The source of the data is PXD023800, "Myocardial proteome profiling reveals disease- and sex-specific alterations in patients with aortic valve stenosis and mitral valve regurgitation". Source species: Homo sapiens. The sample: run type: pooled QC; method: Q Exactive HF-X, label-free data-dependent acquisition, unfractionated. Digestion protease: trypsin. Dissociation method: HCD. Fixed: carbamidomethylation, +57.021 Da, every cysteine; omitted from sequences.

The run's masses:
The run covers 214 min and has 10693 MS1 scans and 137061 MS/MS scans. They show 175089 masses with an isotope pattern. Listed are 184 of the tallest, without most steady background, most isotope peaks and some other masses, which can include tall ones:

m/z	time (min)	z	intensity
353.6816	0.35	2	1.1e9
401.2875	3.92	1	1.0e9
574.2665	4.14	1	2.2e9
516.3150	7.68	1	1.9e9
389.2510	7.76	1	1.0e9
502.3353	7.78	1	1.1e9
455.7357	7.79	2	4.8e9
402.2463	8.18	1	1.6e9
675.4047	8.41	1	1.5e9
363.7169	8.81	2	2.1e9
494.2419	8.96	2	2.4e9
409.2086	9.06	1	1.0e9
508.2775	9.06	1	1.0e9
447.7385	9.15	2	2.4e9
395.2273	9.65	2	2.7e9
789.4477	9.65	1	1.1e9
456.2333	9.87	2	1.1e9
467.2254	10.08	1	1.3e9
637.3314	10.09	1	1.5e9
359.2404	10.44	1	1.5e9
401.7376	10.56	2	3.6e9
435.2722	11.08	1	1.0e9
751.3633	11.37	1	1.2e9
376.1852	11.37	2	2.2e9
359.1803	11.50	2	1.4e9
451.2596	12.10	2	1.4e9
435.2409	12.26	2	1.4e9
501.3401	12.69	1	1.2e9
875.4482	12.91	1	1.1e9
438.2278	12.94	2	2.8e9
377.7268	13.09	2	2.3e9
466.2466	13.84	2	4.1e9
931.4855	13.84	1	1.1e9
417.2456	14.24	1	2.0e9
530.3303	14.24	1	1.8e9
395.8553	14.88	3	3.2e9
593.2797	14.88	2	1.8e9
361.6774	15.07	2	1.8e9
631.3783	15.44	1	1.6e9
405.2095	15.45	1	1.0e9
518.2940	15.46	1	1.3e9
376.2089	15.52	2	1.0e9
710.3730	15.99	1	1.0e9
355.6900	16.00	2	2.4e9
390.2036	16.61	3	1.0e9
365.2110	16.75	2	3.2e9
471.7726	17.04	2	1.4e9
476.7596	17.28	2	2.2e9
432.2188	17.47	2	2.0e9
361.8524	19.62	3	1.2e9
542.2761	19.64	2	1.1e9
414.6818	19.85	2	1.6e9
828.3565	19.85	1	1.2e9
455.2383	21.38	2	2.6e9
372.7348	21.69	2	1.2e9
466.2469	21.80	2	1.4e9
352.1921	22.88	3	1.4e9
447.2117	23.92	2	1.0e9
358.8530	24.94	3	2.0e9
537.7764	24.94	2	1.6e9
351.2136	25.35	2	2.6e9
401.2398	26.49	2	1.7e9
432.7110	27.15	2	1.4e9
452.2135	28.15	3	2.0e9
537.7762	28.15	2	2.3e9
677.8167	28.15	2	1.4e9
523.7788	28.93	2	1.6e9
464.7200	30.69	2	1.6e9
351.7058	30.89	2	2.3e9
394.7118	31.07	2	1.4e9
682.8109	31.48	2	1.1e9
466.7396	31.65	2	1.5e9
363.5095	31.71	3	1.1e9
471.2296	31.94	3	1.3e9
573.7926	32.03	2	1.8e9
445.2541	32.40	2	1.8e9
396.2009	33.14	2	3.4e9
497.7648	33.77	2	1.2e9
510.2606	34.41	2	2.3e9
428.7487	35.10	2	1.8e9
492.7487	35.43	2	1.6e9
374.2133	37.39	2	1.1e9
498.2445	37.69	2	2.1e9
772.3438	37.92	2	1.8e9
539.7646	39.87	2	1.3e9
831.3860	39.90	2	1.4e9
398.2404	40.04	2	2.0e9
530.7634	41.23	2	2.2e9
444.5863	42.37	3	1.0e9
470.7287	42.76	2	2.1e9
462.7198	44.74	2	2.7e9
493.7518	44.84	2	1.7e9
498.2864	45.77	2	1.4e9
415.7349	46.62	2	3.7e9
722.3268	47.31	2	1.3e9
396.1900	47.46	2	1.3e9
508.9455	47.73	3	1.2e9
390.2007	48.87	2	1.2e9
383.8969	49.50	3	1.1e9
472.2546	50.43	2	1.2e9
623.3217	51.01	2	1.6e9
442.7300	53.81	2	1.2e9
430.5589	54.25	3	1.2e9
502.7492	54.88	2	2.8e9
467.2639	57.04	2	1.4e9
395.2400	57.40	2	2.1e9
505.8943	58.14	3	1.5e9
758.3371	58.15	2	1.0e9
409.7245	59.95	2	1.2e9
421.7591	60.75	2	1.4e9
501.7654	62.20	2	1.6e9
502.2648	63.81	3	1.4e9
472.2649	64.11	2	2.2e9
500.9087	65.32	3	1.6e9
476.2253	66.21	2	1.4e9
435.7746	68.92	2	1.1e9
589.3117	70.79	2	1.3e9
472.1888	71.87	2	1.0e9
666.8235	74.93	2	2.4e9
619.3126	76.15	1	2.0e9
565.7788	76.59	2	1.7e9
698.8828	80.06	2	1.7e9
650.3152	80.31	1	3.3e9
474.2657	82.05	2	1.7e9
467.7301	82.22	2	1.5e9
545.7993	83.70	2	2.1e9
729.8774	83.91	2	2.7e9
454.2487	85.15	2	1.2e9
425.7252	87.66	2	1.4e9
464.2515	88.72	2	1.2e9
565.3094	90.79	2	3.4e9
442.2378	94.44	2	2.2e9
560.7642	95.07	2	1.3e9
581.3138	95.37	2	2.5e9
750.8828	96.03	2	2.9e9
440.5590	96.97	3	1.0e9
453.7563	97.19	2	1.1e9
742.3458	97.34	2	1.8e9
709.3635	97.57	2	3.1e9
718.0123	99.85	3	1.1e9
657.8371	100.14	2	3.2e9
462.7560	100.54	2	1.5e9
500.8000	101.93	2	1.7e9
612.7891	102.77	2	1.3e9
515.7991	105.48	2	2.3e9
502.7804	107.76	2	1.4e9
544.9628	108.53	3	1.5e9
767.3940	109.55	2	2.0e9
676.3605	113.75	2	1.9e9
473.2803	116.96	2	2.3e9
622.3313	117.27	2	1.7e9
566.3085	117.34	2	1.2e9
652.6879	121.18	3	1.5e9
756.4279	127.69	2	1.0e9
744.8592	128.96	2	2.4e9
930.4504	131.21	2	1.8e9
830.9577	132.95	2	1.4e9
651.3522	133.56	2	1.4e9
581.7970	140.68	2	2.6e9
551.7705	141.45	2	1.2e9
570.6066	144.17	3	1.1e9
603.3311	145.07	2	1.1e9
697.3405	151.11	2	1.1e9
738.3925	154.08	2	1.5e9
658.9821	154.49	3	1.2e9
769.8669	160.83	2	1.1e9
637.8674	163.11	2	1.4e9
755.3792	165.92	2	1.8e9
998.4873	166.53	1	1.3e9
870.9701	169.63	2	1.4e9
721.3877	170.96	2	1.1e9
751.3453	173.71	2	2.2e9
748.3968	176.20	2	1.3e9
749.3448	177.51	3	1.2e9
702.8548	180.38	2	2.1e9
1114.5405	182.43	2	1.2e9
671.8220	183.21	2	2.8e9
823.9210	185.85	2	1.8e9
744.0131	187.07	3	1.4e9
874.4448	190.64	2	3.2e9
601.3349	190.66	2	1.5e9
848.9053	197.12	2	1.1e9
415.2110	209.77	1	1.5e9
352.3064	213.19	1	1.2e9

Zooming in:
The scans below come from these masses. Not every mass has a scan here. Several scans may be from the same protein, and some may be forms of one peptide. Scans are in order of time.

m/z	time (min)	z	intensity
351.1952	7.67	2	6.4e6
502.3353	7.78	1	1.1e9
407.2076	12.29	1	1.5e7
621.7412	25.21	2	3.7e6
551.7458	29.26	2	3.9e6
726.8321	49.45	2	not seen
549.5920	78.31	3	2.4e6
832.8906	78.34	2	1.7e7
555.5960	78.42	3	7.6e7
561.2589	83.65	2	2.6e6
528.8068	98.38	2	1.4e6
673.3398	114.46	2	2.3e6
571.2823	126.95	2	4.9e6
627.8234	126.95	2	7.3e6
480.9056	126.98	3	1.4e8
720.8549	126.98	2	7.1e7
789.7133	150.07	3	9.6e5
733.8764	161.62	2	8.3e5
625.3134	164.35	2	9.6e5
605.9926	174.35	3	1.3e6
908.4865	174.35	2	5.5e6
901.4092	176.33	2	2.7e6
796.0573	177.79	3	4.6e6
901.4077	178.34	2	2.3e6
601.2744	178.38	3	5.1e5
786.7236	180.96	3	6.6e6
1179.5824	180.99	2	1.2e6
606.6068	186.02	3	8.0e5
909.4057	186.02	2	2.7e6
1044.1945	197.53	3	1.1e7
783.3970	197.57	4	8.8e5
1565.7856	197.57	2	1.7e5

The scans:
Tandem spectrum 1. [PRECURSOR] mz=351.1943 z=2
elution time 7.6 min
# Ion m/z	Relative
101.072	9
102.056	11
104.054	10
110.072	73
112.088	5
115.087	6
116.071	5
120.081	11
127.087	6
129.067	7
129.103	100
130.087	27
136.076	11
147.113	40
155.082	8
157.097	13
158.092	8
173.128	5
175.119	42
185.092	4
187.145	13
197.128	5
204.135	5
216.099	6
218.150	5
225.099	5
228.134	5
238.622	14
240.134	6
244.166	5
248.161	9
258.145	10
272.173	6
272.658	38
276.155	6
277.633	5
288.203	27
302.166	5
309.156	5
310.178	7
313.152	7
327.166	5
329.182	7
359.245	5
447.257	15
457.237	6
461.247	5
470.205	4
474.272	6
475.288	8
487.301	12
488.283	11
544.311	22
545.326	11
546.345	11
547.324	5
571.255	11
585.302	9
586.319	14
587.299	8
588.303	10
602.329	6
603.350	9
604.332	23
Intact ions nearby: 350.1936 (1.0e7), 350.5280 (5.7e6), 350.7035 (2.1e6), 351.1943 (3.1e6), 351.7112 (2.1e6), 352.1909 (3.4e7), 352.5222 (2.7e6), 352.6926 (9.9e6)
Candidates:
1. PGSALEK, probability 95%
2. PGSLAEK, probability 5%
More than one peptide fits the precursor and some of the fragments.
From: Cytochrome b-c1 complex subunit 1, mitochondrial (UQCRC1, P31930)
Annotated peaks, assuming the first: 102.056 -> Imm-E; 127.087 -> a2; 129.103 -> y1-H2O; 130.087 -> y1-NH3; 147.113 -> y1; 155.082 -> b2; 258.145 -> y2-H2O; 276.155 -> y2; 313.152 -> b4; 586.319 -> y6-H2O; 587.299 -> y6-NH3; 604.332 -> y6

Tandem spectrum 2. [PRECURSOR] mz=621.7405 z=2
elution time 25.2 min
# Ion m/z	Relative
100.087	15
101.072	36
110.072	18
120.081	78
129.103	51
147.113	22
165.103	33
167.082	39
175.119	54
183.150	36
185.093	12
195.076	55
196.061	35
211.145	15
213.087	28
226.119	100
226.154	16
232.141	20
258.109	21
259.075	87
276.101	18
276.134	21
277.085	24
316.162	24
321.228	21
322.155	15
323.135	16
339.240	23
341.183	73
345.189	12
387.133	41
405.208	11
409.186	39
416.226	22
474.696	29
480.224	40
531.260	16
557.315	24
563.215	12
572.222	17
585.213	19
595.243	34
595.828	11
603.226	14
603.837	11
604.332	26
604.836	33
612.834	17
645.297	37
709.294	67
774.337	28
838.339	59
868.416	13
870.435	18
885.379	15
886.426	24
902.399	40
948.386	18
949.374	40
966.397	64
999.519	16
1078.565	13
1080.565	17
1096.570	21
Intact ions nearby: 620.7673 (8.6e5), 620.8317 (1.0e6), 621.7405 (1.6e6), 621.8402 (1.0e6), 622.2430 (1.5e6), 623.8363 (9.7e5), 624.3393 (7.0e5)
Candidates:
1. EM[Oxidation]QENDASM[Oxidation]R, probability 99%
From: Cytochrome b-c1 complex subunit 1, mitochondrial (UQCRC1, P31930)
Annotated peaks: 101.072 -> Imm-Q; 175.119 -> y1; 213.087 -> b2-CH4SO; 259.075 -> b2-H2O; 277.085 -> b2; 322.155 -> y2; 345.189 -> y3-CH4SO; 387.133 -> b3-H2O; 409.186 -> y3; 416.226 -> y4-CH4SO; 474.696 -> y8-H2O 2+; 480.224 -> y4; 645.297 -> y6-CH4SO; 709.294 -> y6; 774.337 -> y7-CH4SO; 838.339 -> y7; 902.399 -> y8-CH4SO; 948.386 -> y8-H2O; 949.374 -> y8-NH3; 966.397 -> y8

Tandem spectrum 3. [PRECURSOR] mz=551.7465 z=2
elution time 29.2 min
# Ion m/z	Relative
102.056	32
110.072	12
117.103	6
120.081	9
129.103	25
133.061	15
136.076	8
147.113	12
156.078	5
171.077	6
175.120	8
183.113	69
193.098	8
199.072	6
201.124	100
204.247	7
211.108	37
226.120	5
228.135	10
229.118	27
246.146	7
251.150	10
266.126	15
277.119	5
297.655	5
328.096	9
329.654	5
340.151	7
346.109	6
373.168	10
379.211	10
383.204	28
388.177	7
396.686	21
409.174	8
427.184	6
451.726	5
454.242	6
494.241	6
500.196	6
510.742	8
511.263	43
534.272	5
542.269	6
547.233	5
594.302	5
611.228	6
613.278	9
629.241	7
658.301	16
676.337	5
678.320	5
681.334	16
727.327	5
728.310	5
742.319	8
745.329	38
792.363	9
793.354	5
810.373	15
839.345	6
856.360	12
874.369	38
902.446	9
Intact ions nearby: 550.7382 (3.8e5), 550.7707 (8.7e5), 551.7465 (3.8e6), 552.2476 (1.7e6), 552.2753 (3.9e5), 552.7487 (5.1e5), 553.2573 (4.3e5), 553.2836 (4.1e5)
Candidates:
1. EVESM[Oxidation]GAHLN, probability 99%
From: Cytochrome b-c1 complex subunit 1, mitochondrial (UQCRC1, P31930)
Annotated peaks: 102.056 -> a1; 110.072 -> Imm-H; 133.061 -> y1; 201.124 -> a2; 211.108 -> b2-H2O; 228.135 -> y2-H2O; 229.118 -> b2; 246.146 -> y2; 251.150 -> internal-HL; 266.126 -> internal-GAH; 297.655 -> y6-CH4SO 2+; 329.654 -> y6 2+; 340.151 -> b3-H2O; 373.168 -> y7 2+; 379.211 -> internal-GAHL; 383.204 -> y3; 427.184 -> b4-H2O; 454.242 -> y4; 494.241 -> y5-NH3; 511.263 -> y5; 594.302 -> y6-CH4SO; 658.301 -> y6; 681.334 -> y7-CH4SO; 727.327 -> y7-H2O; 728.310 -> y7-NH3; 745.329 -> y7; 810.373 -> y8-CH4SO; 839.345 -> b8-H2O; 856.360 -> y8-H2O; 874.369 -> y8

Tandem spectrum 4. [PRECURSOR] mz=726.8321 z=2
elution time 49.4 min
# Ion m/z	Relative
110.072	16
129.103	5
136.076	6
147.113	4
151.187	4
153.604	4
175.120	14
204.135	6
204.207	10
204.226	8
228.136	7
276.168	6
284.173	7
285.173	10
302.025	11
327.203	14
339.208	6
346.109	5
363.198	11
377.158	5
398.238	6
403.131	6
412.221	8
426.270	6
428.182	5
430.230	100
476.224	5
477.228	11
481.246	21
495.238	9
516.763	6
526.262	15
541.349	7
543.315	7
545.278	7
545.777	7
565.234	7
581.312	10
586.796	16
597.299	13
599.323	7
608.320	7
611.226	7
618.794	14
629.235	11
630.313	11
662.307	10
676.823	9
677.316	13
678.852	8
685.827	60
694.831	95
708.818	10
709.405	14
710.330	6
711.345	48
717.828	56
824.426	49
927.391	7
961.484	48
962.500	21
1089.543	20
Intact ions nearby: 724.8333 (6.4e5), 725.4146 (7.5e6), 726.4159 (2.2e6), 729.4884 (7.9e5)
Candidates:
1. ESM[Oxidation]GAHLNAYSTR, probability 99%
From: Cytochrome b-c1 complex subunit 1, mitochondrial (UQCRC1, P31930)
Annotated peaks: 110.072 -> Imm-H; 136.076 -> Imm-Y; 175.120 -> y1; 228.136 -> internal-LN; 276.168 -> y2; 346.109 -> b3-H2O; 363.198 -> y3; 403.131 -> b4-H2O; 481.246 -> y8 2+; 516.763 -> y9 2+; 526.262 -> y4; 545.278 -> y10 2+; 545.777 -> y10 2+ isotope; 565.234 -> b6-CH4SO; 586.796 -> y11-CH4SO 2+; 597.299 -> y5; 611.226 -> b6-H2O; 618.794 -> y11 2+; 629.235 -> b6; 630.313 -> y12-CH4SO 2+; 662.307 -> y12 2+; 694.831 -> precursor-CH4SO 2+; 711.345 -> y6; 717.828 -> precursor-H2O 2+; 824.426 -> y7; 927.391 -> b9; 961.484 -> y8; 1089.543 -> y10

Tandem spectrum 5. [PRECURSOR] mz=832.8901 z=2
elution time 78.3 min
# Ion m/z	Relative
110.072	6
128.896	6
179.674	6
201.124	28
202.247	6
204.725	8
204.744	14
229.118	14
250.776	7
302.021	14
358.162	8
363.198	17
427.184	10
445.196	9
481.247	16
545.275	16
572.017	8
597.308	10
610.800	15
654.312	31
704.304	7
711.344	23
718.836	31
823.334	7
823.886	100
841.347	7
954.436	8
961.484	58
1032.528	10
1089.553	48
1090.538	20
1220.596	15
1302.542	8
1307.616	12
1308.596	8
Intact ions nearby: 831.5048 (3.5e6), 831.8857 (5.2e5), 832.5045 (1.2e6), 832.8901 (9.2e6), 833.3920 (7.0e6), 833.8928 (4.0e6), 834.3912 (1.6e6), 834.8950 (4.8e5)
Compared with scan 4, the neutral mass is about 212.12 Da heavier. Shared peaks include that scan's y3, y5, y6, y8, y8 2+, y10 and y10 2+. Shifted by that mass: that scan's b6 to 841.347 (b8 here).
Candidates:
1. EVESMGAHLNAYSTR, probability 99%
From: Cytochrome b-c1 complex subunit 1, mitochondrial (UQCRC1, P31930)
Annotated peaks: 110.072 -> Imm-H; 201.124 -> a2; 229.118 -> b2; 358.162 -> b3; 363.198 -> y3; 427.184 -> b4-H2O; 445.196 -> b4; 481.247 -> y8 2+; 545.275 -> y10 2+; 597.308 -> y5; 610.800 -> y11 2+; 654.312 -> y12 2+; 704.304 -> b7; 711.344 -> y6; 718.836 -> y13 2+; 823.334 -> b8-H2O; 823.886 -> precursor-H2O 2+; 841.347 -> b8; 954.436 -> b9; 961.484 -> y8; 1032.528 -> y9; 1089.553 -> y10; 1220.596 -> y11; 1307.616 -> y12

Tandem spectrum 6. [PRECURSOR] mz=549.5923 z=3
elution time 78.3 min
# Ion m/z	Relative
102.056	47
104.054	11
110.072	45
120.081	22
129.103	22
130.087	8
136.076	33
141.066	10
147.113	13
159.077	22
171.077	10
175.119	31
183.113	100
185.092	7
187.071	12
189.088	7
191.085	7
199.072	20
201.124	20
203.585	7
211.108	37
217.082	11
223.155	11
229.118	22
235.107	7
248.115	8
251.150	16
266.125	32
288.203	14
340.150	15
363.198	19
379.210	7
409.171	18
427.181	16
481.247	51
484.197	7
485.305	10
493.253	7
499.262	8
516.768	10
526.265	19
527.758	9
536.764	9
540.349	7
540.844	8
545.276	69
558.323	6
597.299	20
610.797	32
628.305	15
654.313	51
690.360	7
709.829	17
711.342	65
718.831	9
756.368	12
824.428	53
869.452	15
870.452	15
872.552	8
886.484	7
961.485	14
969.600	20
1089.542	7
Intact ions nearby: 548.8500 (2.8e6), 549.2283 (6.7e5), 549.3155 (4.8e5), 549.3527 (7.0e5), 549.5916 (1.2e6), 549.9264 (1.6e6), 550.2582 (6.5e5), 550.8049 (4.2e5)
Compared with scan 5, this peptide measures about 18.01 Da lighter. Recurring here: that scan's y5, y6, y8, y8 2+, y10, y10 2+, y11 2+ and y12 2+. Moved by the same mass, divided by the ion's charge: that scan's b3 to 340.150, b4 to 427.181, y13 2+ to 709.829.
Candidates:
1. EVE[Dehydrated]SMGAHLNAYSTR, probability 85%
2. something else, probability 15%
From: Cytochrome b-c1 complex subunit 1, mitochondrial (UQCRC1, P31930)
Annotated peaks: 102.056 -> a1; 104.054 -> Imm-M; 110.072 -> Imm-H; 136.076 -> Imm-Y; 171.077 -> internal-E[Dehydrated]S-CO; 175.119 -> y1; 189.088 -> internal-ST; 199.072 -> internal-E[Dehydrated]S; 201.124 -> a2; 211.108 -> b2-H2O; 223.155 -> internal-HL-CO; 229.118 -> b2; 235.107 -> internal-AY; 251.150 -> internal-HL; 266.125 -> internal-GAH; 340.150 -> b3; 363.198 -> y3; 379.210 -> internal-GAHL; 409.171 -> b4-H2O; 427.181 -> b4; 481.247 -> y8 2+; 516.768 -> y9 2+; 526.265 -> y4; 536.764 -> y10-NH3 2+; 545.276 -> y10 2+; 597.299 -> y5; 610.797 -> y11 2+; 654.313 -> y12 2+; 709.829 -> y13 2+; 711.342 -> y6; 824.428 -> y7; 961.485 -> y8; 1089.542 -> y10

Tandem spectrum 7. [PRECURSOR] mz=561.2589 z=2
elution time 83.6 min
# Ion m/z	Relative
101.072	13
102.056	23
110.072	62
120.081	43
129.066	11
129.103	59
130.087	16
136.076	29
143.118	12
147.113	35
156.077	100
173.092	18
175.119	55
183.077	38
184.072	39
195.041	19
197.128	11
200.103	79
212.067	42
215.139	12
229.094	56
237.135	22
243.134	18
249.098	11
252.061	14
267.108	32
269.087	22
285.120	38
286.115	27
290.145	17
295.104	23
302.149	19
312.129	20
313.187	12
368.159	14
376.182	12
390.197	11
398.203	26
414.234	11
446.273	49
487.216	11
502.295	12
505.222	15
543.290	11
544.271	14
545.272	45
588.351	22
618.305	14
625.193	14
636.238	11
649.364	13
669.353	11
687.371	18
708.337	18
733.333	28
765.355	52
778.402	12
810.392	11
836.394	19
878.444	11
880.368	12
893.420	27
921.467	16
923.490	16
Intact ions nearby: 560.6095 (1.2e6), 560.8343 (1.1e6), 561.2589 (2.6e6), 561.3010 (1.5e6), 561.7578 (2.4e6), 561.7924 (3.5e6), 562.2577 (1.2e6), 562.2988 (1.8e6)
Candidates:
1. NNGAGYFLEH, probability 90%
From: Cytochrome b-c1 complex subunit 1, mitochondrial (UQCRC1, P31930)
Annotated peaks: 102.056 -> Imm-E; 110.072 -> Imm-H; 120.081 -> Imm-F; 136.076 -> Imm-Y; 156.077 -> y1; 212.067 -> b2-NH3; 229.094 -> b2; 267.108 -> y2-H2O; 269.087 -> b3-NH3; 285.120 -> y2; 286.115 -> b3; 368.159 -> internal-GYF; 398.203 -> y3; 545.272 -> y4; 708.337 -> y5; 765.355 -> y6; 836.394 -> y7; 893.420 -> y8

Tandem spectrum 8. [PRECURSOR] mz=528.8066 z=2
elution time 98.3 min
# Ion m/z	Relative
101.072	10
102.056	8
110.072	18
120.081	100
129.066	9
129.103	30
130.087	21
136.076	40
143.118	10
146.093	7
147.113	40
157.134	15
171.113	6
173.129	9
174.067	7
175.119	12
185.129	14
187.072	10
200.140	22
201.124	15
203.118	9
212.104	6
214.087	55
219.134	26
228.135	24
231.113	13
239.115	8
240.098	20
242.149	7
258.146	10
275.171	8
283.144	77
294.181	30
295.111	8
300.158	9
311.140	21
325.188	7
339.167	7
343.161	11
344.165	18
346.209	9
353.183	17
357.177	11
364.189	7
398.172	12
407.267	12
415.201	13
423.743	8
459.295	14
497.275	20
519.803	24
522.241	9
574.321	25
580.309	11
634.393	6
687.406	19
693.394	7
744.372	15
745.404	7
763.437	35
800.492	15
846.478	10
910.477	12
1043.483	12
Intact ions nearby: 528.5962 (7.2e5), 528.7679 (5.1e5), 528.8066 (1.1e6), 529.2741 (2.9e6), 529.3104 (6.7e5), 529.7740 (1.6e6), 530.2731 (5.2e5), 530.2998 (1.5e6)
Candidates:
1. QQLLDLAQK, probability 99%
From: Cytochrome b-c1 complex subunit 1, mitochondrial (UQCRC1, P31930)
Annotated peaks: 101.072 -> a1; 129.103 -> y1-H2O; 130.087 -> y1-NH3; 147.113 -> y1; 239.115 -> b2-H2O; 240.098 -> b2-NH3; 258.146 -> y2-NH3; 275.171 -> y2; 300.158 -> internal-DLA; 346.209 -> y3; 353.183 -> b3-NH3; 459.295 -> y4; 519.803 -> precursor-H2O 2+; 574.321 -> y5; 580.309 -> b5-H2O; 687.406 -> y6; 693.394 -> b6-H2O; 800.492 -> y7

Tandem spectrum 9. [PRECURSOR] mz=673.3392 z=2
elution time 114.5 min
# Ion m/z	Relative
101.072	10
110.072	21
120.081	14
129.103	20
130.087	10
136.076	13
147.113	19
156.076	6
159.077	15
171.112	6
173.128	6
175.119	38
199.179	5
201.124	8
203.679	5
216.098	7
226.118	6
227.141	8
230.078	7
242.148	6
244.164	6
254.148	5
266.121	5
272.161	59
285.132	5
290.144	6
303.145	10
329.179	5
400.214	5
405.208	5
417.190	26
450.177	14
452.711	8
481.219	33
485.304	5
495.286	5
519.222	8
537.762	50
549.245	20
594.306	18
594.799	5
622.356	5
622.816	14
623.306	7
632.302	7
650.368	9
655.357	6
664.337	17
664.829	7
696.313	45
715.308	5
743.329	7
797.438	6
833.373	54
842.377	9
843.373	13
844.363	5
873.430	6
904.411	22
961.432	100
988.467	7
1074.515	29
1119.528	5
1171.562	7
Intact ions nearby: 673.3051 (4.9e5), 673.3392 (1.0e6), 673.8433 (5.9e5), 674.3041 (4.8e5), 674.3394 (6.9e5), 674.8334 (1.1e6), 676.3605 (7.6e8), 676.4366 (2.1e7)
Candidates:
1. TGLLGAHFVCDR, probability 99%
From: Cytochrome b-c1 complex subunit 1, mitochondrial (UQCRC1, P31930)
Annotated peaks: 110.072 -> Imm-H; 120.081 -> Imm-F; 159.077 -> b2; 171.112 -> internal-GL; 175.119 -> y1; 242.148 -> internal-LGA; 244.164 -> a3; 254.148 -> b3-H2O; 272.161 -> b3; 285.132 -> internal-HF; 290.144 -> y2; 417.190 -> y6 2+; 450.177 -> y3; 452.711 -> y7 2+; 481.219 -> y8 2+; 537.762 -> y9 2+; 549.245 -> y4; 594.306 -> y10 2+; 622.816 -> y11 2+; 650.368 -> b7; 664.337 -> precursor-H2O 2+; 664.829 -> precursor-NH3 2+; 696.313 -> y5; 797.438 -> b8; 833.373 -> y6; 904.411 -> y7; 961.432 -> y8; 1074.515 -> y9; 1171.562 -> b11

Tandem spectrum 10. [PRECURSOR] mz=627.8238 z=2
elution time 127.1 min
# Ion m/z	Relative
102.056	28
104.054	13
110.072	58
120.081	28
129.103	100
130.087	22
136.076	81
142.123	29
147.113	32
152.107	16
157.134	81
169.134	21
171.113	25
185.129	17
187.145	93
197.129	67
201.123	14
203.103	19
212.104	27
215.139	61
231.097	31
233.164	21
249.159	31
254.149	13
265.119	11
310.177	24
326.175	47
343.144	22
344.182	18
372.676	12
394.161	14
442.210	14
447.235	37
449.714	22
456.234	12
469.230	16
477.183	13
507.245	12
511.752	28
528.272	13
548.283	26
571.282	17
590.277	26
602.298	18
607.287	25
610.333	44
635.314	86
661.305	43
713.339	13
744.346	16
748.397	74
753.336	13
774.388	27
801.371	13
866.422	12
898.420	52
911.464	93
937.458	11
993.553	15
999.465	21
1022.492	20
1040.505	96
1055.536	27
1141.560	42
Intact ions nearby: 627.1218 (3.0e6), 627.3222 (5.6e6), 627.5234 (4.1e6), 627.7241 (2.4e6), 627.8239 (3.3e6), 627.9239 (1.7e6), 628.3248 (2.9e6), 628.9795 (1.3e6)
Candidates:
1. LTEYLSTHYK, probability 99%
From: Cytochrome b-c1 complex subunit 1, mitochondrial (UQCRC1, P31930)
Annotated peaks: 102.056 -> Imm-E; 110.072 -> Imm-H; 129.103 -> y1-H2O; 130.087 -> y1-NH3; 136.076 -> Imm-Y; 147.113 -> y1; 187.145 -> a2; 197.129 -> b2-H2O; 201.123 -> internal-LS; 203.103 -> internal-TE-CO; 215.139 -> b2; 231.097 -> internal-TE; 310.177 -> y2; 326.175 -> b3-H2O; 344.182 -> b3; 394.161 -> internal-TEY; 447.235 -> y3; 456.234 -> y7 2+; 507.245 -> b4; 511.752 -> y8-H2O 2+; 548.283 -> y4; 571.282 -> y9 2+; 635.314 -> y5; 748.397 -> y6; 911.464 -> y7; 1022.492 -> y8-H2O; 1040.505 -> y8; 1141.560 -> y9

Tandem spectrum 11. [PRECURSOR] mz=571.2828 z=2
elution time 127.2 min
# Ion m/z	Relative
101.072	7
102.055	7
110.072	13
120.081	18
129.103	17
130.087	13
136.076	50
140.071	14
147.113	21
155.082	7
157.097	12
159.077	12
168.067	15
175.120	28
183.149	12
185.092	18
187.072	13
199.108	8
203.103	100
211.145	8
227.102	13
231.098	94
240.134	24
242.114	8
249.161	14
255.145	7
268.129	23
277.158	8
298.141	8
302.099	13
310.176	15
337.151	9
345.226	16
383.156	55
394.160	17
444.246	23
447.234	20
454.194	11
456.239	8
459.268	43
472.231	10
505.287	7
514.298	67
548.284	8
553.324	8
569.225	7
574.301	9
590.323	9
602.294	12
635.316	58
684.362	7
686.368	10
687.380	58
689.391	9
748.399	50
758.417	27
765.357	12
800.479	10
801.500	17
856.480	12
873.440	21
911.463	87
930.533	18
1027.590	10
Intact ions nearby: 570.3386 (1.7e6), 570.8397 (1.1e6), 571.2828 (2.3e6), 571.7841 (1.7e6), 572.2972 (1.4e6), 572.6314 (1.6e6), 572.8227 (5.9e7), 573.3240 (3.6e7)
Against scan 10, this peptide measures about 113.08 Da lighter. The two peak together, so the shorter may have broken off the longer in the ion source. Shared peaks include that scan's y1, y2, y3, y4, y5, y6, y7 and y7 2+. Shifted by that mass: scan 10's b3 to 231.098 (b2 here), b4 to 394.160 (b3 here).
Candidates:
1. TEYLSTHYK, probability 99%
From: Cytochrome b-c1 complex subunit 1, mitochondrial (UQCRC1, P31930)
Annotated peaks: 102.055 -> Imm-E; 110.072 -> Imm-H; 129.103 -> y1-H2O; 130.087 -> y1-NH3; 136.076 -> Imm-Y; 147.113 -> y1; 203.103 -> a2; 231.098 -> b2; 310.176 -> y2; 394.160 -> b3; 447.234 -> y3; 456.239 -> y7 2+; 548.284 -> y4; 635.316 -> y5; 748.399 -> y6; 911.463 -> y7

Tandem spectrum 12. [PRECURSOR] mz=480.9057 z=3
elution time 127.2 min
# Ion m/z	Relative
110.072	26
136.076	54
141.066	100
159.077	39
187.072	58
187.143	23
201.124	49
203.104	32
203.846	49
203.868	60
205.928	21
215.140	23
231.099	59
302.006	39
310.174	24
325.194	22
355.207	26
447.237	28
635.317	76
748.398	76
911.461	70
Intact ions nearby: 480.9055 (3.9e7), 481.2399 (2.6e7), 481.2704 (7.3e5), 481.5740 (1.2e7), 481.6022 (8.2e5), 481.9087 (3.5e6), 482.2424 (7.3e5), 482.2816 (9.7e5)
Relative to scan 10, the neutral mass is about 186.06 Da heavier. The two peak together, so the shorter may have broken off the longer in the ion source. Recurring here: scan 10's y2, y3, y5, y6 and y7.
Candidates:
1. ADLTEYLSTHYK, probability 99%
From: Cytochrome b-c1 complex subunit 1, mitochondrial (UQCRC1, P31930)
Annotated peaks: 110.072 -> Imm-H; 136.076 -> Imm-Y; 159.077 -> a2; 187.072 -> b2; 187.143 -> internal-LT-CO; 201.124 -> internal-LS; 203.104 -> internal-TE-CO; 215.140 -> internal-LT; 231.099 -> internal-TE; 310.174 -> y2; 447.237 -> y3; 635.317 -> y5; 748.398 -> y6; 911.461 -> y7

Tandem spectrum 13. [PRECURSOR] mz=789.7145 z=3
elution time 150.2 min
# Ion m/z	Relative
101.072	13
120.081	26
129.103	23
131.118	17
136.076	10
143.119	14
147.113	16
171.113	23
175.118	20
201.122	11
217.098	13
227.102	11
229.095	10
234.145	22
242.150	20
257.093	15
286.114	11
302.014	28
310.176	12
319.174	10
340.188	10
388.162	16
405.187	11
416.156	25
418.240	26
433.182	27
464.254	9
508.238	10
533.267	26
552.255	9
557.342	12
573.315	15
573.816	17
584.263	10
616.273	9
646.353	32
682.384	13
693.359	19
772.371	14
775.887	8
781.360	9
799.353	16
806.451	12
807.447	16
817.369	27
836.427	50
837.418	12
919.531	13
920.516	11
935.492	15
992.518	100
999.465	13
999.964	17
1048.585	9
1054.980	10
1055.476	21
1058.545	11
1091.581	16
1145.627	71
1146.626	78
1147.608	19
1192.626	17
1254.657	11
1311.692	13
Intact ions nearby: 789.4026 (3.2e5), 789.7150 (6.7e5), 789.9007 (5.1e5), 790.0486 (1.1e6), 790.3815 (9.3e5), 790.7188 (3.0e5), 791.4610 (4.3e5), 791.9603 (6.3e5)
Candidates:
1. VASEQSSQPTCTVGVW[Trp->Kynurenin]IDVGSR, probability 90%
From: Cytochrome b-c1 complex subunit 1, mitochondrial (UQCRC1, P31930)
Annotated peaks: 101.072 -> Imm-Q; 143.119 -> a2; 171.113 -> b2; 175.118 -> y1; 319.174 -> y3; 418.240 -> y4; 533.267 -> y5; 584.263 -> b6-H2O; 616.273 -> internal-PTCTVG; 646.353 -> y6; 775.887 -> y14 2+; 799.353 -> b8-H2O; 817.369 -> b8; 836.427 -> y7; 935.492 -> y8; 992.518 -> y9; 1091.581 -> y10; 1192.626 -> y11

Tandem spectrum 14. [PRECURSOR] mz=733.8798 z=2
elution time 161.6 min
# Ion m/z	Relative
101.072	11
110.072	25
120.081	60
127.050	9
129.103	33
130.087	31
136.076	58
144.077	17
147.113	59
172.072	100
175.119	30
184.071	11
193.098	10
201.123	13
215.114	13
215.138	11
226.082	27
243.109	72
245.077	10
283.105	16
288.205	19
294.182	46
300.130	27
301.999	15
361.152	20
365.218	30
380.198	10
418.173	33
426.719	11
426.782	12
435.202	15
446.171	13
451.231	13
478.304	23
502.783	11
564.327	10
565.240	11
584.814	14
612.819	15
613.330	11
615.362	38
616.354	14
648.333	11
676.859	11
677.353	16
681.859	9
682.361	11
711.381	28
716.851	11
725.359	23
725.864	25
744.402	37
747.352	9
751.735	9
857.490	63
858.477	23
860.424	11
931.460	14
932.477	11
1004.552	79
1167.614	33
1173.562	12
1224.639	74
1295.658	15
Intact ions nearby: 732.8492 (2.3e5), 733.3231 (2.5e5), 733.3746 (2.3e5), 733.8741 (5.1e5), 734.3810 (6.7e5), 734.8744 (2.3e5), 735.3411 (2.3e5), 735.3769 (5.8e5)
Candidates:
1. NGAGYFLEHLAFK, probability 99%
From: Cytochrome b-c1 complex subunit 1, mitochondrial (UQCRC1, P31930)
Annotated peaks: 110.072 -> Imm-H; 120.081 -> Imm-F; 129.103 -> y1-H2O; 130.087 -> y1-NH3; 136.076 -> Imm-Y; 144.077 -> a2; 147.113 -> y1; 172.072 -> b2; 215.114 -> a3; 226.082 -> b3-NH3; 243.109 -> b3; 283.105 -> b4-NH3; 294.182 -> y2; 300.130 -> b4; 365.218 -> y3; 446.171 -> b5-NH3; 451.231 -> internal-EHLA; 478.304 -> y4; 502.783 -> y8 2+; 612.819 -> y10 2+; 615.362 -> y5; 676.859 -> y12 2+; 725.359 -> precursor-NH3 2+; 725.864 -> precursor-NH3 2+ isotope; 744.402 -> y6; 857.490 -> y7; 1004.552 -> y8; 1167.614 -> y9; 1173.562 -> b11; 1224.639 -> y10

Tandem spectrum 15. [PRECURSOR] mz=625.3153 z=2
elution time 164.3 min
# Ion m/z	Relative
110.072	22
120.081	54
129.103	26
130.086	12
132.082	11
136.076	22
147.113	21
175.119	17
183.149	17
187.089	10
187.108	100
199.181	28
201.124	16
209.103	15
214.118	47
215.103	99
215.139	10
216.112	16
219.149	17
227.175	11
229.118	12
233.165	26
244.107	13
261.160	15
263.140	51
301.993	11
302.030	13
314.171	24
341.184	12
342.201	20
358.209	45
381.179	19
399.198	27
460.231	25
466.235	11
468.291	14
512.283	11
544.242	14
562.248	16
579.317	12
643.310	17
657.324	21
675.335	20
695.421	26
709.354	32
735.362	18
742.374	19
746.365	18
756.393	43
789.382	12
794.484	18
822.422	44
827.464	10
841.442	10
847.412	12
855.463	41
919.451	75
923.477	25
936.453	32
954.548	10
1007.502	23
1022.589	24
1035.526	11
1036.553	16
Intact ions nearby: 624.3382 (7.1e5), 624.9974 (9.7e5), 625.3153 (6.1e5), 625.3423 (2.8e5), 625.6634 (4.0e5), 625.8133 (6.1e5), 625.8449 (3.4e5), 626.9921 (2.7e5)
Candidates:
1. DVVFNYLHATA, probability 99%
From: Cytochrome b-c1 complex subunit 1, mitochondrial (UQCRC1, P31930)
Annotated peaks: 110.072 -> Imm-H; 120.081 -> Imm-F; 136.076 -> Imm-Y; 187.108 -> a2; 215.103 -> b2; 314.171 -> b3; 399.198 -> y4; 512.283 -> y5; 789.382 -> y7; 936.453 -> y8; 1035.526 -> y9

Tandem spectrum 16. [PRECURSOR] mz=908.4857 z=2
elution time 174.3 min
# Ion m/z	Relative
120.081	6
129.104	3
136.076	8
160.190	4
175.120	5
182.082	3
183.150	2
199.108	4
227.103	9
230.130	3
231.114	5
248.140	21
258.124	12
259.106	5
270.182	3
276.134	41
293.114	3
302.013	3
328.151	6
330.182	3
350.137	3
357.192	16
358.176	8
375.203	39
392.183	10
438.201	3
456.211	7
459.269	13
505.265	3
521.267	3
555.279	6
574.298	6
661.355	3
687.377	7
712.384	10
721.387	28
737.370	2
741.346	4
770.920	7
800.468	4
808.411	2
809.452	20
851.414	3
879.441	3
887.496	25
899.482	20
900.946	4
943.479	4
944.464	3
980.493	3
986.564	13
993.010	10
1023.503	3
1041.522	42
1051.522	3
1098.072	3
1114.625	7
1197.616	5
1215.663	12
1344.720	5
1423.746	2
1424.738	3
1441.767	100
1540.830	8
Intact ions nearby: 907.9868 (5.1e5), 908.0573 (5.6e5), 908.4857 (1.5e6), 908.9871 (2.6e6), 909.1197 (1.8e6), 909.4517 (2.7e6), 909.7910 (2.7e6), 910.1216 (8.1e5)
Candidates:
1. QFVPETQVSLLDNGLR, probability 99%
From: Cytochrome b-c1 complex subunit 1, mitochondrial (UQCRC1, P31930)
Annotated peaks: 120.081 -> Imm-F; 175.120 -> y1; 199.108 -> internal-PE-CO; 227.103 -> internal-PE; 248.140 -> a2; 258.124 -> b2-H2O; 259.106 -> b2-NH3; 276.134 -> b2; 328.151 -> internal-PET; 357.192 -> b3-H2O; 358.176 -> b3-NH3; 375.203 -> b3; 456.211 -> internal-PETQ; 459.269 -> y4; 555.279 -> internal-PETQV; 574.298 -> y5; 687.377 -> y6; 712.384 -> y13-H2O 2+; 721.387 -> y13 2+; 770.920 -> y14 2+; 800.468 -> y7; 887.496 -> y8; 899.482 -> precursor-H2O 2+; 986.564 -> y9; 1114.625 -> y10; 1215.663 -> y11; 1344.720 -> y12; 1423.746 -> y13-H2O; 1424.738 -> y13-NH3; 1441.767 -> y13; 1540.830 -> y14

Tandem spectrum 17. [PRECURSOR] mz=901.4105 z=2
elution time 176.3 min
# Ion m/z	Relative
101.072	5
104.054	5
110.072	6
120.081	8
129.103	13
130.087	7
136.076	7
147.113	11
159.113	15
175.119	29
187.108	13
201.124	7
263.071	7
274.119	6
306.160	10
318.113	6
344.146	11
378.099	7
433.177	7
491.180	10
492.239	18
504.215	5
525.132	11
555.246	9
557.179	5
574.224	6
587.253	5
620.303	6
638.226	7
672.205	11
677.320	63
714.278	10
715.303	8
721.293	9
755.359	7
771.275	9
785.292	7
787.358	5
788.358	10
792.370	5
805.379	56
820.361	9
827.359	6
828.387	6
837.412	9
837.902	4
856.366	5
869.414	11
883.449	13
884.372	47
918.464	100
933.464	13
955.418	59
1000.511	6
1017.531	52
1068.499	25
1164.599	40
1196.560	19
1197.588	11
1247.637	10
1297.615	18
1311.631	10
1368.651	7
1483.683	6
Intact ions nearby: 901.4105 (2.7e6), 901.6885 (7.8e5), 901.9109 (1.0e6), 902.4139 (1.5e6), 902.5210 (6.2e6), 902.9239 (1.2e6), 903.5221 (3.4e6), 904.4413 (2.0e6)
Candidates:
1. IDDM[Oxidation]M[Oxidation]FVLQGQWMR, probability 99%
From: Cytochrome b-c1 complex subunit 1, mitochondrial (UQCRC1, P31930)
Annotated peaks: 101.072 -> Imm-Q; 104.054 -> Imm-M; 120.081 -> Imm-F; 175.119 -> y1; 201.124 -> a2; 263.071 -> internal-DM[Oxidation]; 306.160 -> y2; 344.146 -> b3; 378.099 -> internal-DDM[Oxidation]; 491.180 -> b4; 492.239 -> y3; 525.132 -> internal-DDM[Oxidation]M[Oxidation]; 620.303 -> y4; 677.320 -> y5; 755.359 -> y12-CH4SO 2+; 785.292 -> b6; 787.358 -> y12 2+; 788.358 -> y6-NH3; 805.379 -> y6; 820.361 -> b7-CH4SO; 869.414 -> precursor-CH4SO 2+; 918.464 -> y7; 1000.511 -> y8-NH3; 1017.531 -> y8; 1164.599 -> y9; 1247.637 -> y10-CH4SO; 1311.631 -> y10

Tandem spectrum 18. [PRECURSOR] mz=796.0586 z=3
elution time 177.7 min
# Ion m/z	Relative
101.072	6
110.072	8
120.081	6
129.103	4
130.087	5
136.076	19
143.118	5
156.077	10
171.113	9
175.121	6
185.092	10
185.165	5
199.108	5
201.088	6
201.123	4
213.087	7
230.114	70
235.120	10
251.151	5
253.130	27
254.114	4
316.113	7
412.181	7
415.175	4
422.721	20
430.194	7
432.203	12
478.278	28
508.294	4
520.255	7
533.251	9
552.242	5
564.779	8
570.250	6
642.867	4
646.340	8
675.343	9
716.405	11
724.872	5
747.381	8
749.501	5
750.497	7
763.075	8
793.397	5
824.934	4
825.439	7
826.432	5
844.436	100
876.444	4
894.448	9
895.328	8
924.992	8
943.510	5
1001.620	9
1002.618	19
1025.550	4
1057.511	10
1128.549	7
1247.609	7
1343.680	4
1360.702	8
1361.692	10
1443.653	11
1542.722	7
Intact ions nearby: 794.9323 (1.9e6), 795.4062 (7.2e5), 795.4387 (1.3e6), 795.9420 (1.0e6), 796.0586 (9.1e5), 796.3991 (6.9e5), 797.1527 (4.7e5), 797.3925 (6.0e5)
Candidates:
1. HLGGIPW[Dioxidation]TYAEDAVPTLTPCR, probability 90%
From: Cytochrome b-c1 complex subunit 1, mitochondrial (UQCRC1, P31930)
Annotated peaks: 110.072 -> Imm-H; 136.076 -> Imm-Y; 143.118 -> internal-LG-CO; 171.113 -> internal-LG; 175.121 -> y1; 199.108 -> internal-PT; 201.088 -> internal-AE; 251.151 -> b2; 316.113 -> internal-AED; 415.175 -> y3-NH3; 422.721 -> y7 2+; 432.203 -> y3; 478.278 -> b5; 520.255 -> b9-H2O 2+; 533.251 -> y4; 564.779 -> b10 2+; 646.340 -> y5; 747.381 -> y6; 793.397 -> b7; 826.432 -> y7-H2O; 844.436 -> y7; 876.444 -> b8-H2O; 894.448 -> b8; 943.510 -> y8; 1057.511 -> b9; 1128.549 -> b10; 1443.653 -> b13; 1542.722 -> b14

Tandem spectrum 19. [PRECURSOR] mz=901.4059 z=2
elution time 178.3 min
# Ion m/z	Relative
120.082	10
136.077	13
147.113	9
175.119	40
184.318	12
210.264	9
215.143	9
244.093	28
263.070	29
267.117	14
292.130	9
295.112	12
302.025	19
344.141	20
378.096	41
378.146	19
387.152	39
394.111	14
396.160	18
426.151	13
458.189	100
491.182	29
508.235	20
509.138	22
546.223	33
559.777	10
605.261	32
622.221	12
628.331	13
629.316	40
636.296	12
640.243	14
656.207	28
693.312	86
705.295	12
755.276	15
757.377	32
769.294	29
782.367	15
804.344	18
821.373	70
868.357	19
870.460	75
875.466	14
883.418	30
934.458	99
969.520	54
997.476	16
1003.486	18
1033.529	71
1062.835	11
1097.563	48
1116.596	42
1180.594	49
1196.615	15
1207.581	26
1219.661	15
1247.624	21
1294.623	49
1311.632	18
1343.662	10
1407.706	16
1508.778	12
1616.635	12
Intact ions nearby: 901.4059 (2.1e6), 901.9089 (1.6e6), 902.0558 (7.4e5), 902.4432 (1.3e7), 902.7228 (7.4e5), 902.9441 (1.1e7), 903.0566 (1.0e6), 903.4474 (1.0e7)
The same precursor as scan 17, but 2 min later. A modification may sit on another residue here, which would move the fragments between the two sites. The peaks in common include that scan's b3, b4, y1 and y10.
Candidates:
1. IDDM[Oxidation]MFVLQGQWM[Oxidation]R, probability 98%
From: Cytochrome b-c1 complex subunit 1, mitochondrial (UQCRC1, P31930)
Annotated peaks: 120.082 -> Imm-F; 175.119 -> y1; 344.141 -> b3; 378.096 -> internal-DDM[Oxidation]; 394.111 -> internal-DM[Oxidation]M; 426.151 -> internal-M[Oxidation]MF; 491.182 -> b4; 508.235 -> y3; 509.138 -> internal-DDM[Oxidation]M; 622.221 -> b5; 629.316 -> y5-CH4SO; 636.296 -> y4; 693.312 -> y5; 705.295 -> b6-CH4SO; 757.377 -> y6-CH4SO; 769.294 -> b6; 804.344 -> y6-NH3; 821.373 -> y6; 868.357 -> b7; 870.460 -> y7-CH4SO; 934.458 -> y7; 1033.529 -> y8; 1116.596 -> y9-CH4SO; 1180.594 -> y9; 1294.623 -> y10-NH3; 1311.632 -> y10

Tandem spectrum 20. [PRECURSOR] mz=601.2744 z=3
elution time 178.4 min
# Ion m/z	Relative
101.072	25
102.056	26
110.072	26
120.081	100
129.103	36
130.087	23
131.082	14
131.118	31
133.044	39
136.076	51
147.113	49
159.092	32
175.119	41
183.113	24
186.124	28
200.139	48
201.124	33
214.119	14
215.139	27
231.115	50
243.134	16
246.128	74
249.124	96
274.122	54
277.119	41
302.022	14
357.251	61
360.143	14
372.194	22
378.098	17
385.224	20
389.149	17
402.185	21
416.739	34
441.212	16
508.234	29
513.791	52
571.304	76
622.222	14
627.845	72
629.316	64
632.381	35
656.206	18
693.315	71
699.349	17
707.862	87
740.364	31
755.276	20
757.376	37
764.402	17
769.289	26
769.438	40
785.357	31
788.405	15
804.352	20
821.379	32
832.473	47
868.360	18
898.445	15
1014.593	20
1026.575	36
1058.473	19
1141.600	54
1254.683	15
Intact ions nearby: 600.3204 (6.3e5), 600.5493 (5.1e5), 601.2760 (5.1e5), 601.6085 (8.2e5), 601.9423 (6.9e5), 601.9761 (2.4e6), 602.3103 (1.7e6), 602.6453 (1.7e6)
The same neutral mass as scan 19, in a different charge state and at about the same time. Shared peaks include that scan's b5, b6, b7, y1, y3, y5 and y6.
Candidates:
1. IDDM[Oxidation]MFVLQGQWM[Oxidation]R, probability 50%
2. IDDMM[Oxidation]FVLQGQWM[Oxidation]R, probability 45%
Positional isomers that this scan does not fully resolve.
From: Cytochrome b-c1 complex subunit 1, mitochondrial (UQCRC1, P31930)
Annotated peaks, assuming the first: 101.072 -> Imm-Q; 120.081 -> Imm-F; 159.092 -> Imm-W; 175.119 -> y1; 201.124 -> a2; 508.234 -> y3; 622.222 -> b5; 629.316 -> y5-CH4SO; 693.315 -> y5; 757.376 -> y6-CH4SO; 769.289 -> b6; 804.352 -> y6-NH3; 821.379 -> y6; 868.360 -> b7

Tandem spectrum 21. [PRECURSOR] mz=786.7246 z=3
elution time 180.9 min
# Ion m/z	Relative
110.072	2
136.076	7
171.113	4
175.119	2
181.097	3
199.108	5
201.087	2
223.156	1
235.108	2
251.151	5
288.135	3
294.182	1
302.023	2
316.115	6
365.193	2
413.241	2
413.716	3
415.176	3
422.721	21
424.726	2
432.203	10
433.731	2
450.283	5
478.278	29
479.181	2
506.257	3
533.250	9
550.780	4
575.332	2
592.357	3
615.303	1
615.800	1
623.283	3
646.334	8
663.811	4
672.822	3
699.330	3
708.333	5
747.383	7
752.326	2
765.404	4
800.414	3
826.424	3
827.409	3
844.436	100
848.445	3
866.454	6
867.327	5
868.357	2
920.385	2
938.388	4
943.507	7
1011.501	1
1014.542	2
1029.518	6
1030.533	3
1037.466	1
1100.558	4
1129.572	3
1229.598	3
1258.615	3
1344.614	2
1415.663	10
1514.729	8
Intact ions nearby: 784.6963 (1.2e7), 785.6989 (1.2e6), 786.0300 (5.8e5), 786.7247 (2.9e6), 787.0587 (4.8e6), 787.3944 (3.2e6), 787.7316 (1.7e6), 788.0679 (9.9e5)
Relative to scan 18, the neutral mass is about 28.00 Da lighter. The peaks in common include scan 18's y1, y3, y4, y5, y6, y7, y7 2+ and y8. Moved by the same mass, divided by the ion's charge: that scan's b7 to 765.404, b8 to 866.454, b9 to 1029.518, b10 to 1100.558, b10 2+ to 550.780.
Candidates:
1. HLGGIPW[Trp->Kynurenin]TYAEDAVPTLTPCR, probability 90%
From: Cytochrome b-c1 complex subunit 1, mitochondrial (UQCRC1, P31930)
Annotated peaks: 110.072 -> Imm-H; 136.076 -> Imm-Y; 171.113 -> internal-LG; 175.119 -> y1; 181.097 -> internal-PT-H2O; 199.108 -> internal-PT; 201.087 -> internal-AE; 223.156 -> a2; 235.108 -> internal-YA; 251.151 -> b2; 288.135 -> internal-PW[Trp->Kynurenin]; 316.115 -> internal-AED; 365.193 -> b4; 413.241 -> internal-PTLT; 413.716 -> y7-H2O 2+; 415.176 -> y3-NH3; 422.721 -> y7 2+; 424.726 -> b8-H2O 2+; 432.203 -> y3; 433.731 -> b8 2+; 450.283 -> a5; 478.278 -> b5; 479.181 -> internal-YAED; 506.257 -> b9-H2O 2+; 533.250 -> y4; 550.780 -> b10 2+; 575.332 -> b6; 615.303 -> b11 2+; 615.800 -> b11 2+ isotope; 623.283 -> internal-PW[Trp->Kynurenin]TYA; 646.334 -> y5; 663.811 -> b12-H2O 2+; 672.822 -> b12 2+; 699.330 -> b13-H2O 2+; 708.333 -> b13 2+; 747.383 -> y6; 752.326 -> internal-PW[Trp->Kynurenin]TYAE; 765.404 -> b7; 826.424 -> y7-H2O; 827.409 -> y7-NH3; 844.436 -> y7; 848.445 -> b8-H2O; 866.454 -> b8; 943.507 -> y8; 1011.501 -> b9-H2O; 1014.542 -> y9; 1029.518 -> b9; 1100.558 -> b10; 1129.572 -> y10; 1229.598 -> b11; 1258.615 -> y11; 1344.614 -> b12; 1415.663 -> b13; 1514.729 -> b14

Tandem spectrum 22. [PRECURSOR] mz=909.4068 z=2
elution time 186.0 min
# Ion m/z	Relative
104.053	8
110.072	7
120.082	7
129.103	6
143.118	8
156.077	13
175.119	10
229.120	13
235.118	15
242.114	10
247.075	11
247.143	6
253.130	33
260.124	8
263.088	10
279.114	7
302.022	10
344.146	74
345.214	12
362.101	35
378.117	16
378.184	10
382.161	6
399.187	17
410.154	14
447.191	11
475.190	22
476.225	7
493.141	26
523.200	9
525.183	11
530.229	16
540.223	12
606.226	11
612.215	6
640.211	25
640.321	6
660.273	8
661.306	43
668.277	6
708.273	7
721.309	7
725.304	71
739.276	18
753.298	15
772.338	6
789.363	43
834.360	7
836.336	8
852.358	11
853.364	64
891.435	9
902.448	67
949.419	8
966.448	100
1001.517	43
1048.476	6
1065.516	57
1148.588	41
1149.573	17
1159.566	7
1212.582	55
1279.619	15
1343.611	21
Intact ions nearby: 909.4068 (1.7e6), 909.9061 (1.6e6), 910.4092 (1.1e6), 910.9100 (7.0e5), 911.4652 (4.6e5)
Candidates:
1. IDDMMFVLQGQW[Dioxidation]M[Oxidation]R, probability 90%
From: Cytochrome b-c1 complex subunit 1, mitochondrial (UQCRC1, P31930)
Annotated peaks: 104.053 -> Imm-M; 120.082 -> Imm-F; 175.119 -> y1; 229.120 -> b2; 247.075 -> internal-DM; 247.143 -> internal-FV; 263.088 -> internal-MM; 279.114 -> internal-MF; 344.146 -> b3; 362.101 -> internal-DDM; 378.117 -> internal-DMM; 378.184 -> internal-MFV; 410.154 -> internal-MMF; 447.191 -> a4; 475.190 -> b4; 476.225 -> y3-CH4SO; 493.141 -> internal-DDMM; 523.200 -> y3-NH3; 525.183 -> internal-DMMF; 540.223 -> y3; 606.226 -> b5; 661.306 -> y5-CH4SO; 668.277 -> y4; 708.273 -> y5-NH3; 725.304 -> y5; 753.298 -> b6; 789.363 -> y6-CH4SO; 834.360 -> b7-H2O; 836.336 -> y6-NH3; 852.358 -> b7; 853.364 -> y6; 902.448 -> y7-CH4SO; 949.419 -> y7-NH3; 966.448 -> y7; 1001.517 -> y8-CH4SO; 1065.516 -> y8; 1148.588 -> y9-CH4SO; 1212.582 -> y9; 1279.619 -> y10-CH4SO

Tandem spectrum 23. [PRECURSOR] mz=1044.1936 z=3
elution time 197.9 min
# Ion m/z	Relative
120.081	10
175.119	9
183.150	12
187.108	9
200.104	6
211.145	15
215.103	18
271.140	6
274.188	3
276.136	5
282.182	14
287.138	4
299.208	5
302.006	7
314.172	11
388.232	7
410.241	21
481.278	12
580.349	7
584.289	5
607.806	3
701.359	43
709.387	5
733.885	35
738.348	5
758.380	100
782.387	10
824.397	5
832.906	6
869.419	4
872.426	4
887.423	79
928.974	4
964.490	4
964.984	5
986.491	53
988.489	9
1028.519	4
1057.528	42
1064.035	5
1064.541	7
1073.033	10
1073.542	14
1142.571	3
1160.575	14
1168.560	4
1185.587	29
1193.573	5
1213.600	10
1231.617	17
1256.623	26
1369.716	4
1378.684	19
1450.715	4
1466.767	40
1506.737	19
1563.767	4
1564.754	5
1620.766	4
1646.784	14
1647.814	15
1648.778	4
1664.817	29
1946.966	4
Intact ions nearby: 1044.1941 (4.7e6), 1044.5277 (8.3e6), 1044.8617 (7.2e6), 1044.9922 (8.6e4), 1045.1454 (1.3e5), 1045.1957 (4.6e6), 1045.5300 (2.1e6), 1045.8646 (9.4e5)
Candidates:
1. DVVFNYLHATAFQGTPLAQAVEGPSENVR, probability 99%
From: Cytochrome b-c1 complex subunit 1, mitochondrial (UQCRC1, P31930)
Annotated peaks: 120.081 -> Imm-F; 175.119 -> y1; 183.150 -> internal-PL-CO; 187.108 -> a2; 200.104 -> internal-AQ; 211.145 -> internal-PL; 215.103 -> b2; 271.140 -> internal-AQA; 274.188 -> y2; 276.136 -> internal-FQ; 282.182 -> internal-PLA; 287.138 -> internal-QGT; 314.172 -> b3; 388.232 -> y3; 410.241 -> internal-PLAQ; 481.278 -> internal-PLAQA; 580.349 -> internal-PLAQAV; 584.289 -> y11-H2O 2+; 701.359 -> y6; 733.885 -> y14 2+; 738.348 -> b6; 758.380 -> y7; 782.387 -> b14 2+; 824.397 -> b15-NH3 2+; 832.906 -> b15 2+; 869.419 -> y8-H2O; 872.426 -> b16-H2O 2+; 887.423 -> y8; 928.974 -> b17-H2O 2+; 964.490 -> b18-H2O 2+; 964.984 -> b18-NH3 2+; 986.491 -> y9; 988.489 -> b8; 1028.519 -> b19-H2O 2+; 1057.528 -> y10; 1064.035 -> b20-H2O 2+; 1064.541 -> b20-NH3 2+; 1142.571 -> b10-H2O; 1160.575 -> b10; 1168.560 -> y11-NH3; 1185.587 -> y11; 1213.600 -> b11-H2O; 1231.617 -> b11; 1256.623 -> y12; 1369.716 -> y13; 1378.684 -> b12; 1466.767 -> y14; 1506.737 -> b13; 1563.767 -> b14; 1646.784 -> b15-H2O; 1664.817 -> b15

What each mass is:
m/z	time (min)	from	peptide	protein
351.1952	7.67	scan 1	PGSALEK	UQCRC1
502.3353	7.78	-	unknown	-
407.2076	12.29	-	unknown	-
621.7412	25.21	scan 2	EM[Oxidation]QENDASM[Oxidation]R	UQCRC1
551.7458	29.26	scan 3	EVESM[Oxidation]GAHLN	UQCRC1
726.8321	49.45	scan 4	ESM[Oxidation]GAHLNAYSTR	UQCRC1
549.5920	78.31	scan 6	EVE[Dehydrated]SMGAHLNAYSTR	UQCRC1
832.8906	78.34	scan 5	EVESMGAHLNAYSTR	UQCRC1
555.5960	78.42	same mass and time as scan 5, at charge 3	EVESMGAHLNAYSTR	UQCRC1
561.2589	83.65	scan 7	NNGAGYFLEH	UQCRC1
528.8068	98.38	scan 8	QQLLDLAQK	UQCRC1
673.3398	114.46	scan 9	TGLLGAHFVCDR	UQCRC1
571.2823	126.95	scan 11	TEYLSTHYK	UQCRC1
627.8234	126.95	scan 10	LTEYLSTHYK	UQCRC1
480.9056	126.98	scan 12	ADLTEYLSTHYK	UQCRC1
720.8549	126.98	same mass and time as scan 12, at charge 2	ADLTEYLSTHYK	UQCRC1
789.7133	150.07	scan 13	VASEQSSQPTCTVGVW[Trp->Kynurenin]IDVGSR	UQCRC1
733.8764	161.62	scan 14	NGAGYFLEHLAFK	UQCRC1
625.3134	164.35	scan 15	DVVFNYLHATA	UQCRC1
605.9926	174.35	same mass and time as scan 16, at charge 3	QFVPETQVSLLDNGLR	UQCRC1
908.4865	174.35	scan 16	QFVPETQVSLLDNGLR	UQCRC1
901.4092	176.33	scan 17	IDDM[Oxidation]M[Oxidation]FVLQGQWMR	UQCRC1
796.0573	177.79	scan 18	HLGGIPW[Dioxidation]TYAEDAVPTLTPCR	UQCRC1
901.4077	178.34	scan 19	IDDM[Oxidation]MFVLQGQWM[Oxidation]R	UQCRC1
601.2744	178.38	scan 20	IDDM[Oxidation]MFVLQGQWM[Oxidation]R (site uncertain)	UQCRC1
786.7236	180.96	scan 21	HLGGIPW[Trp->Kynurenin]TYAEDAVPTLTPCR	UQCRC1
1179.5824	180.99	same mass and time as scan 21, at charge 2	HLGGIPW[Trp->Kynurenin]TYAEDAVPTLTPCR	UQCRC1
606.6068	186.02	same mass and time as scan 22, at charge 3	IDDMMFVLQGQW[Dioxidation]M[Oxidation]R	UQCRC1
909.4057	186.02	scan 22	IDDMMFVLQGQW[Dioxidation]M[Oxidation]R	UQCRC1
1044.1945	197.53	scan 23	DVVFNYLHATAFQGTPLAQAVEGPSENVR	UQCRC1
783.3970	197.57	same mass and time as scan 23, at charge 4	DVVFNYLHATAFQGTPLAQAVEGPSENVR	UQCRC1
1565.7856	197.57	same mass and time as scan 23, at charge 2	DVVFNYLHATAFQGTPLAQAVEGPSENVR	UQCRC1

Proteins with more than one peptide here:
- Scans 1, 2, 3, 4, 5, 6, 7, 8, 9, 10, 11, 12, 13, 14, 15, 16, 17, 18, 19, 20, 21, 22 and 23: 18 peptides of Cytochrome b-c1 complex subunit 1, mitochondrial (UQCRC1, P31930). These scans cover residues 43-80, 86-99, 105-126, 171-209, 214-225, 240-269, 351-362 and 365-378 of its 480 residues.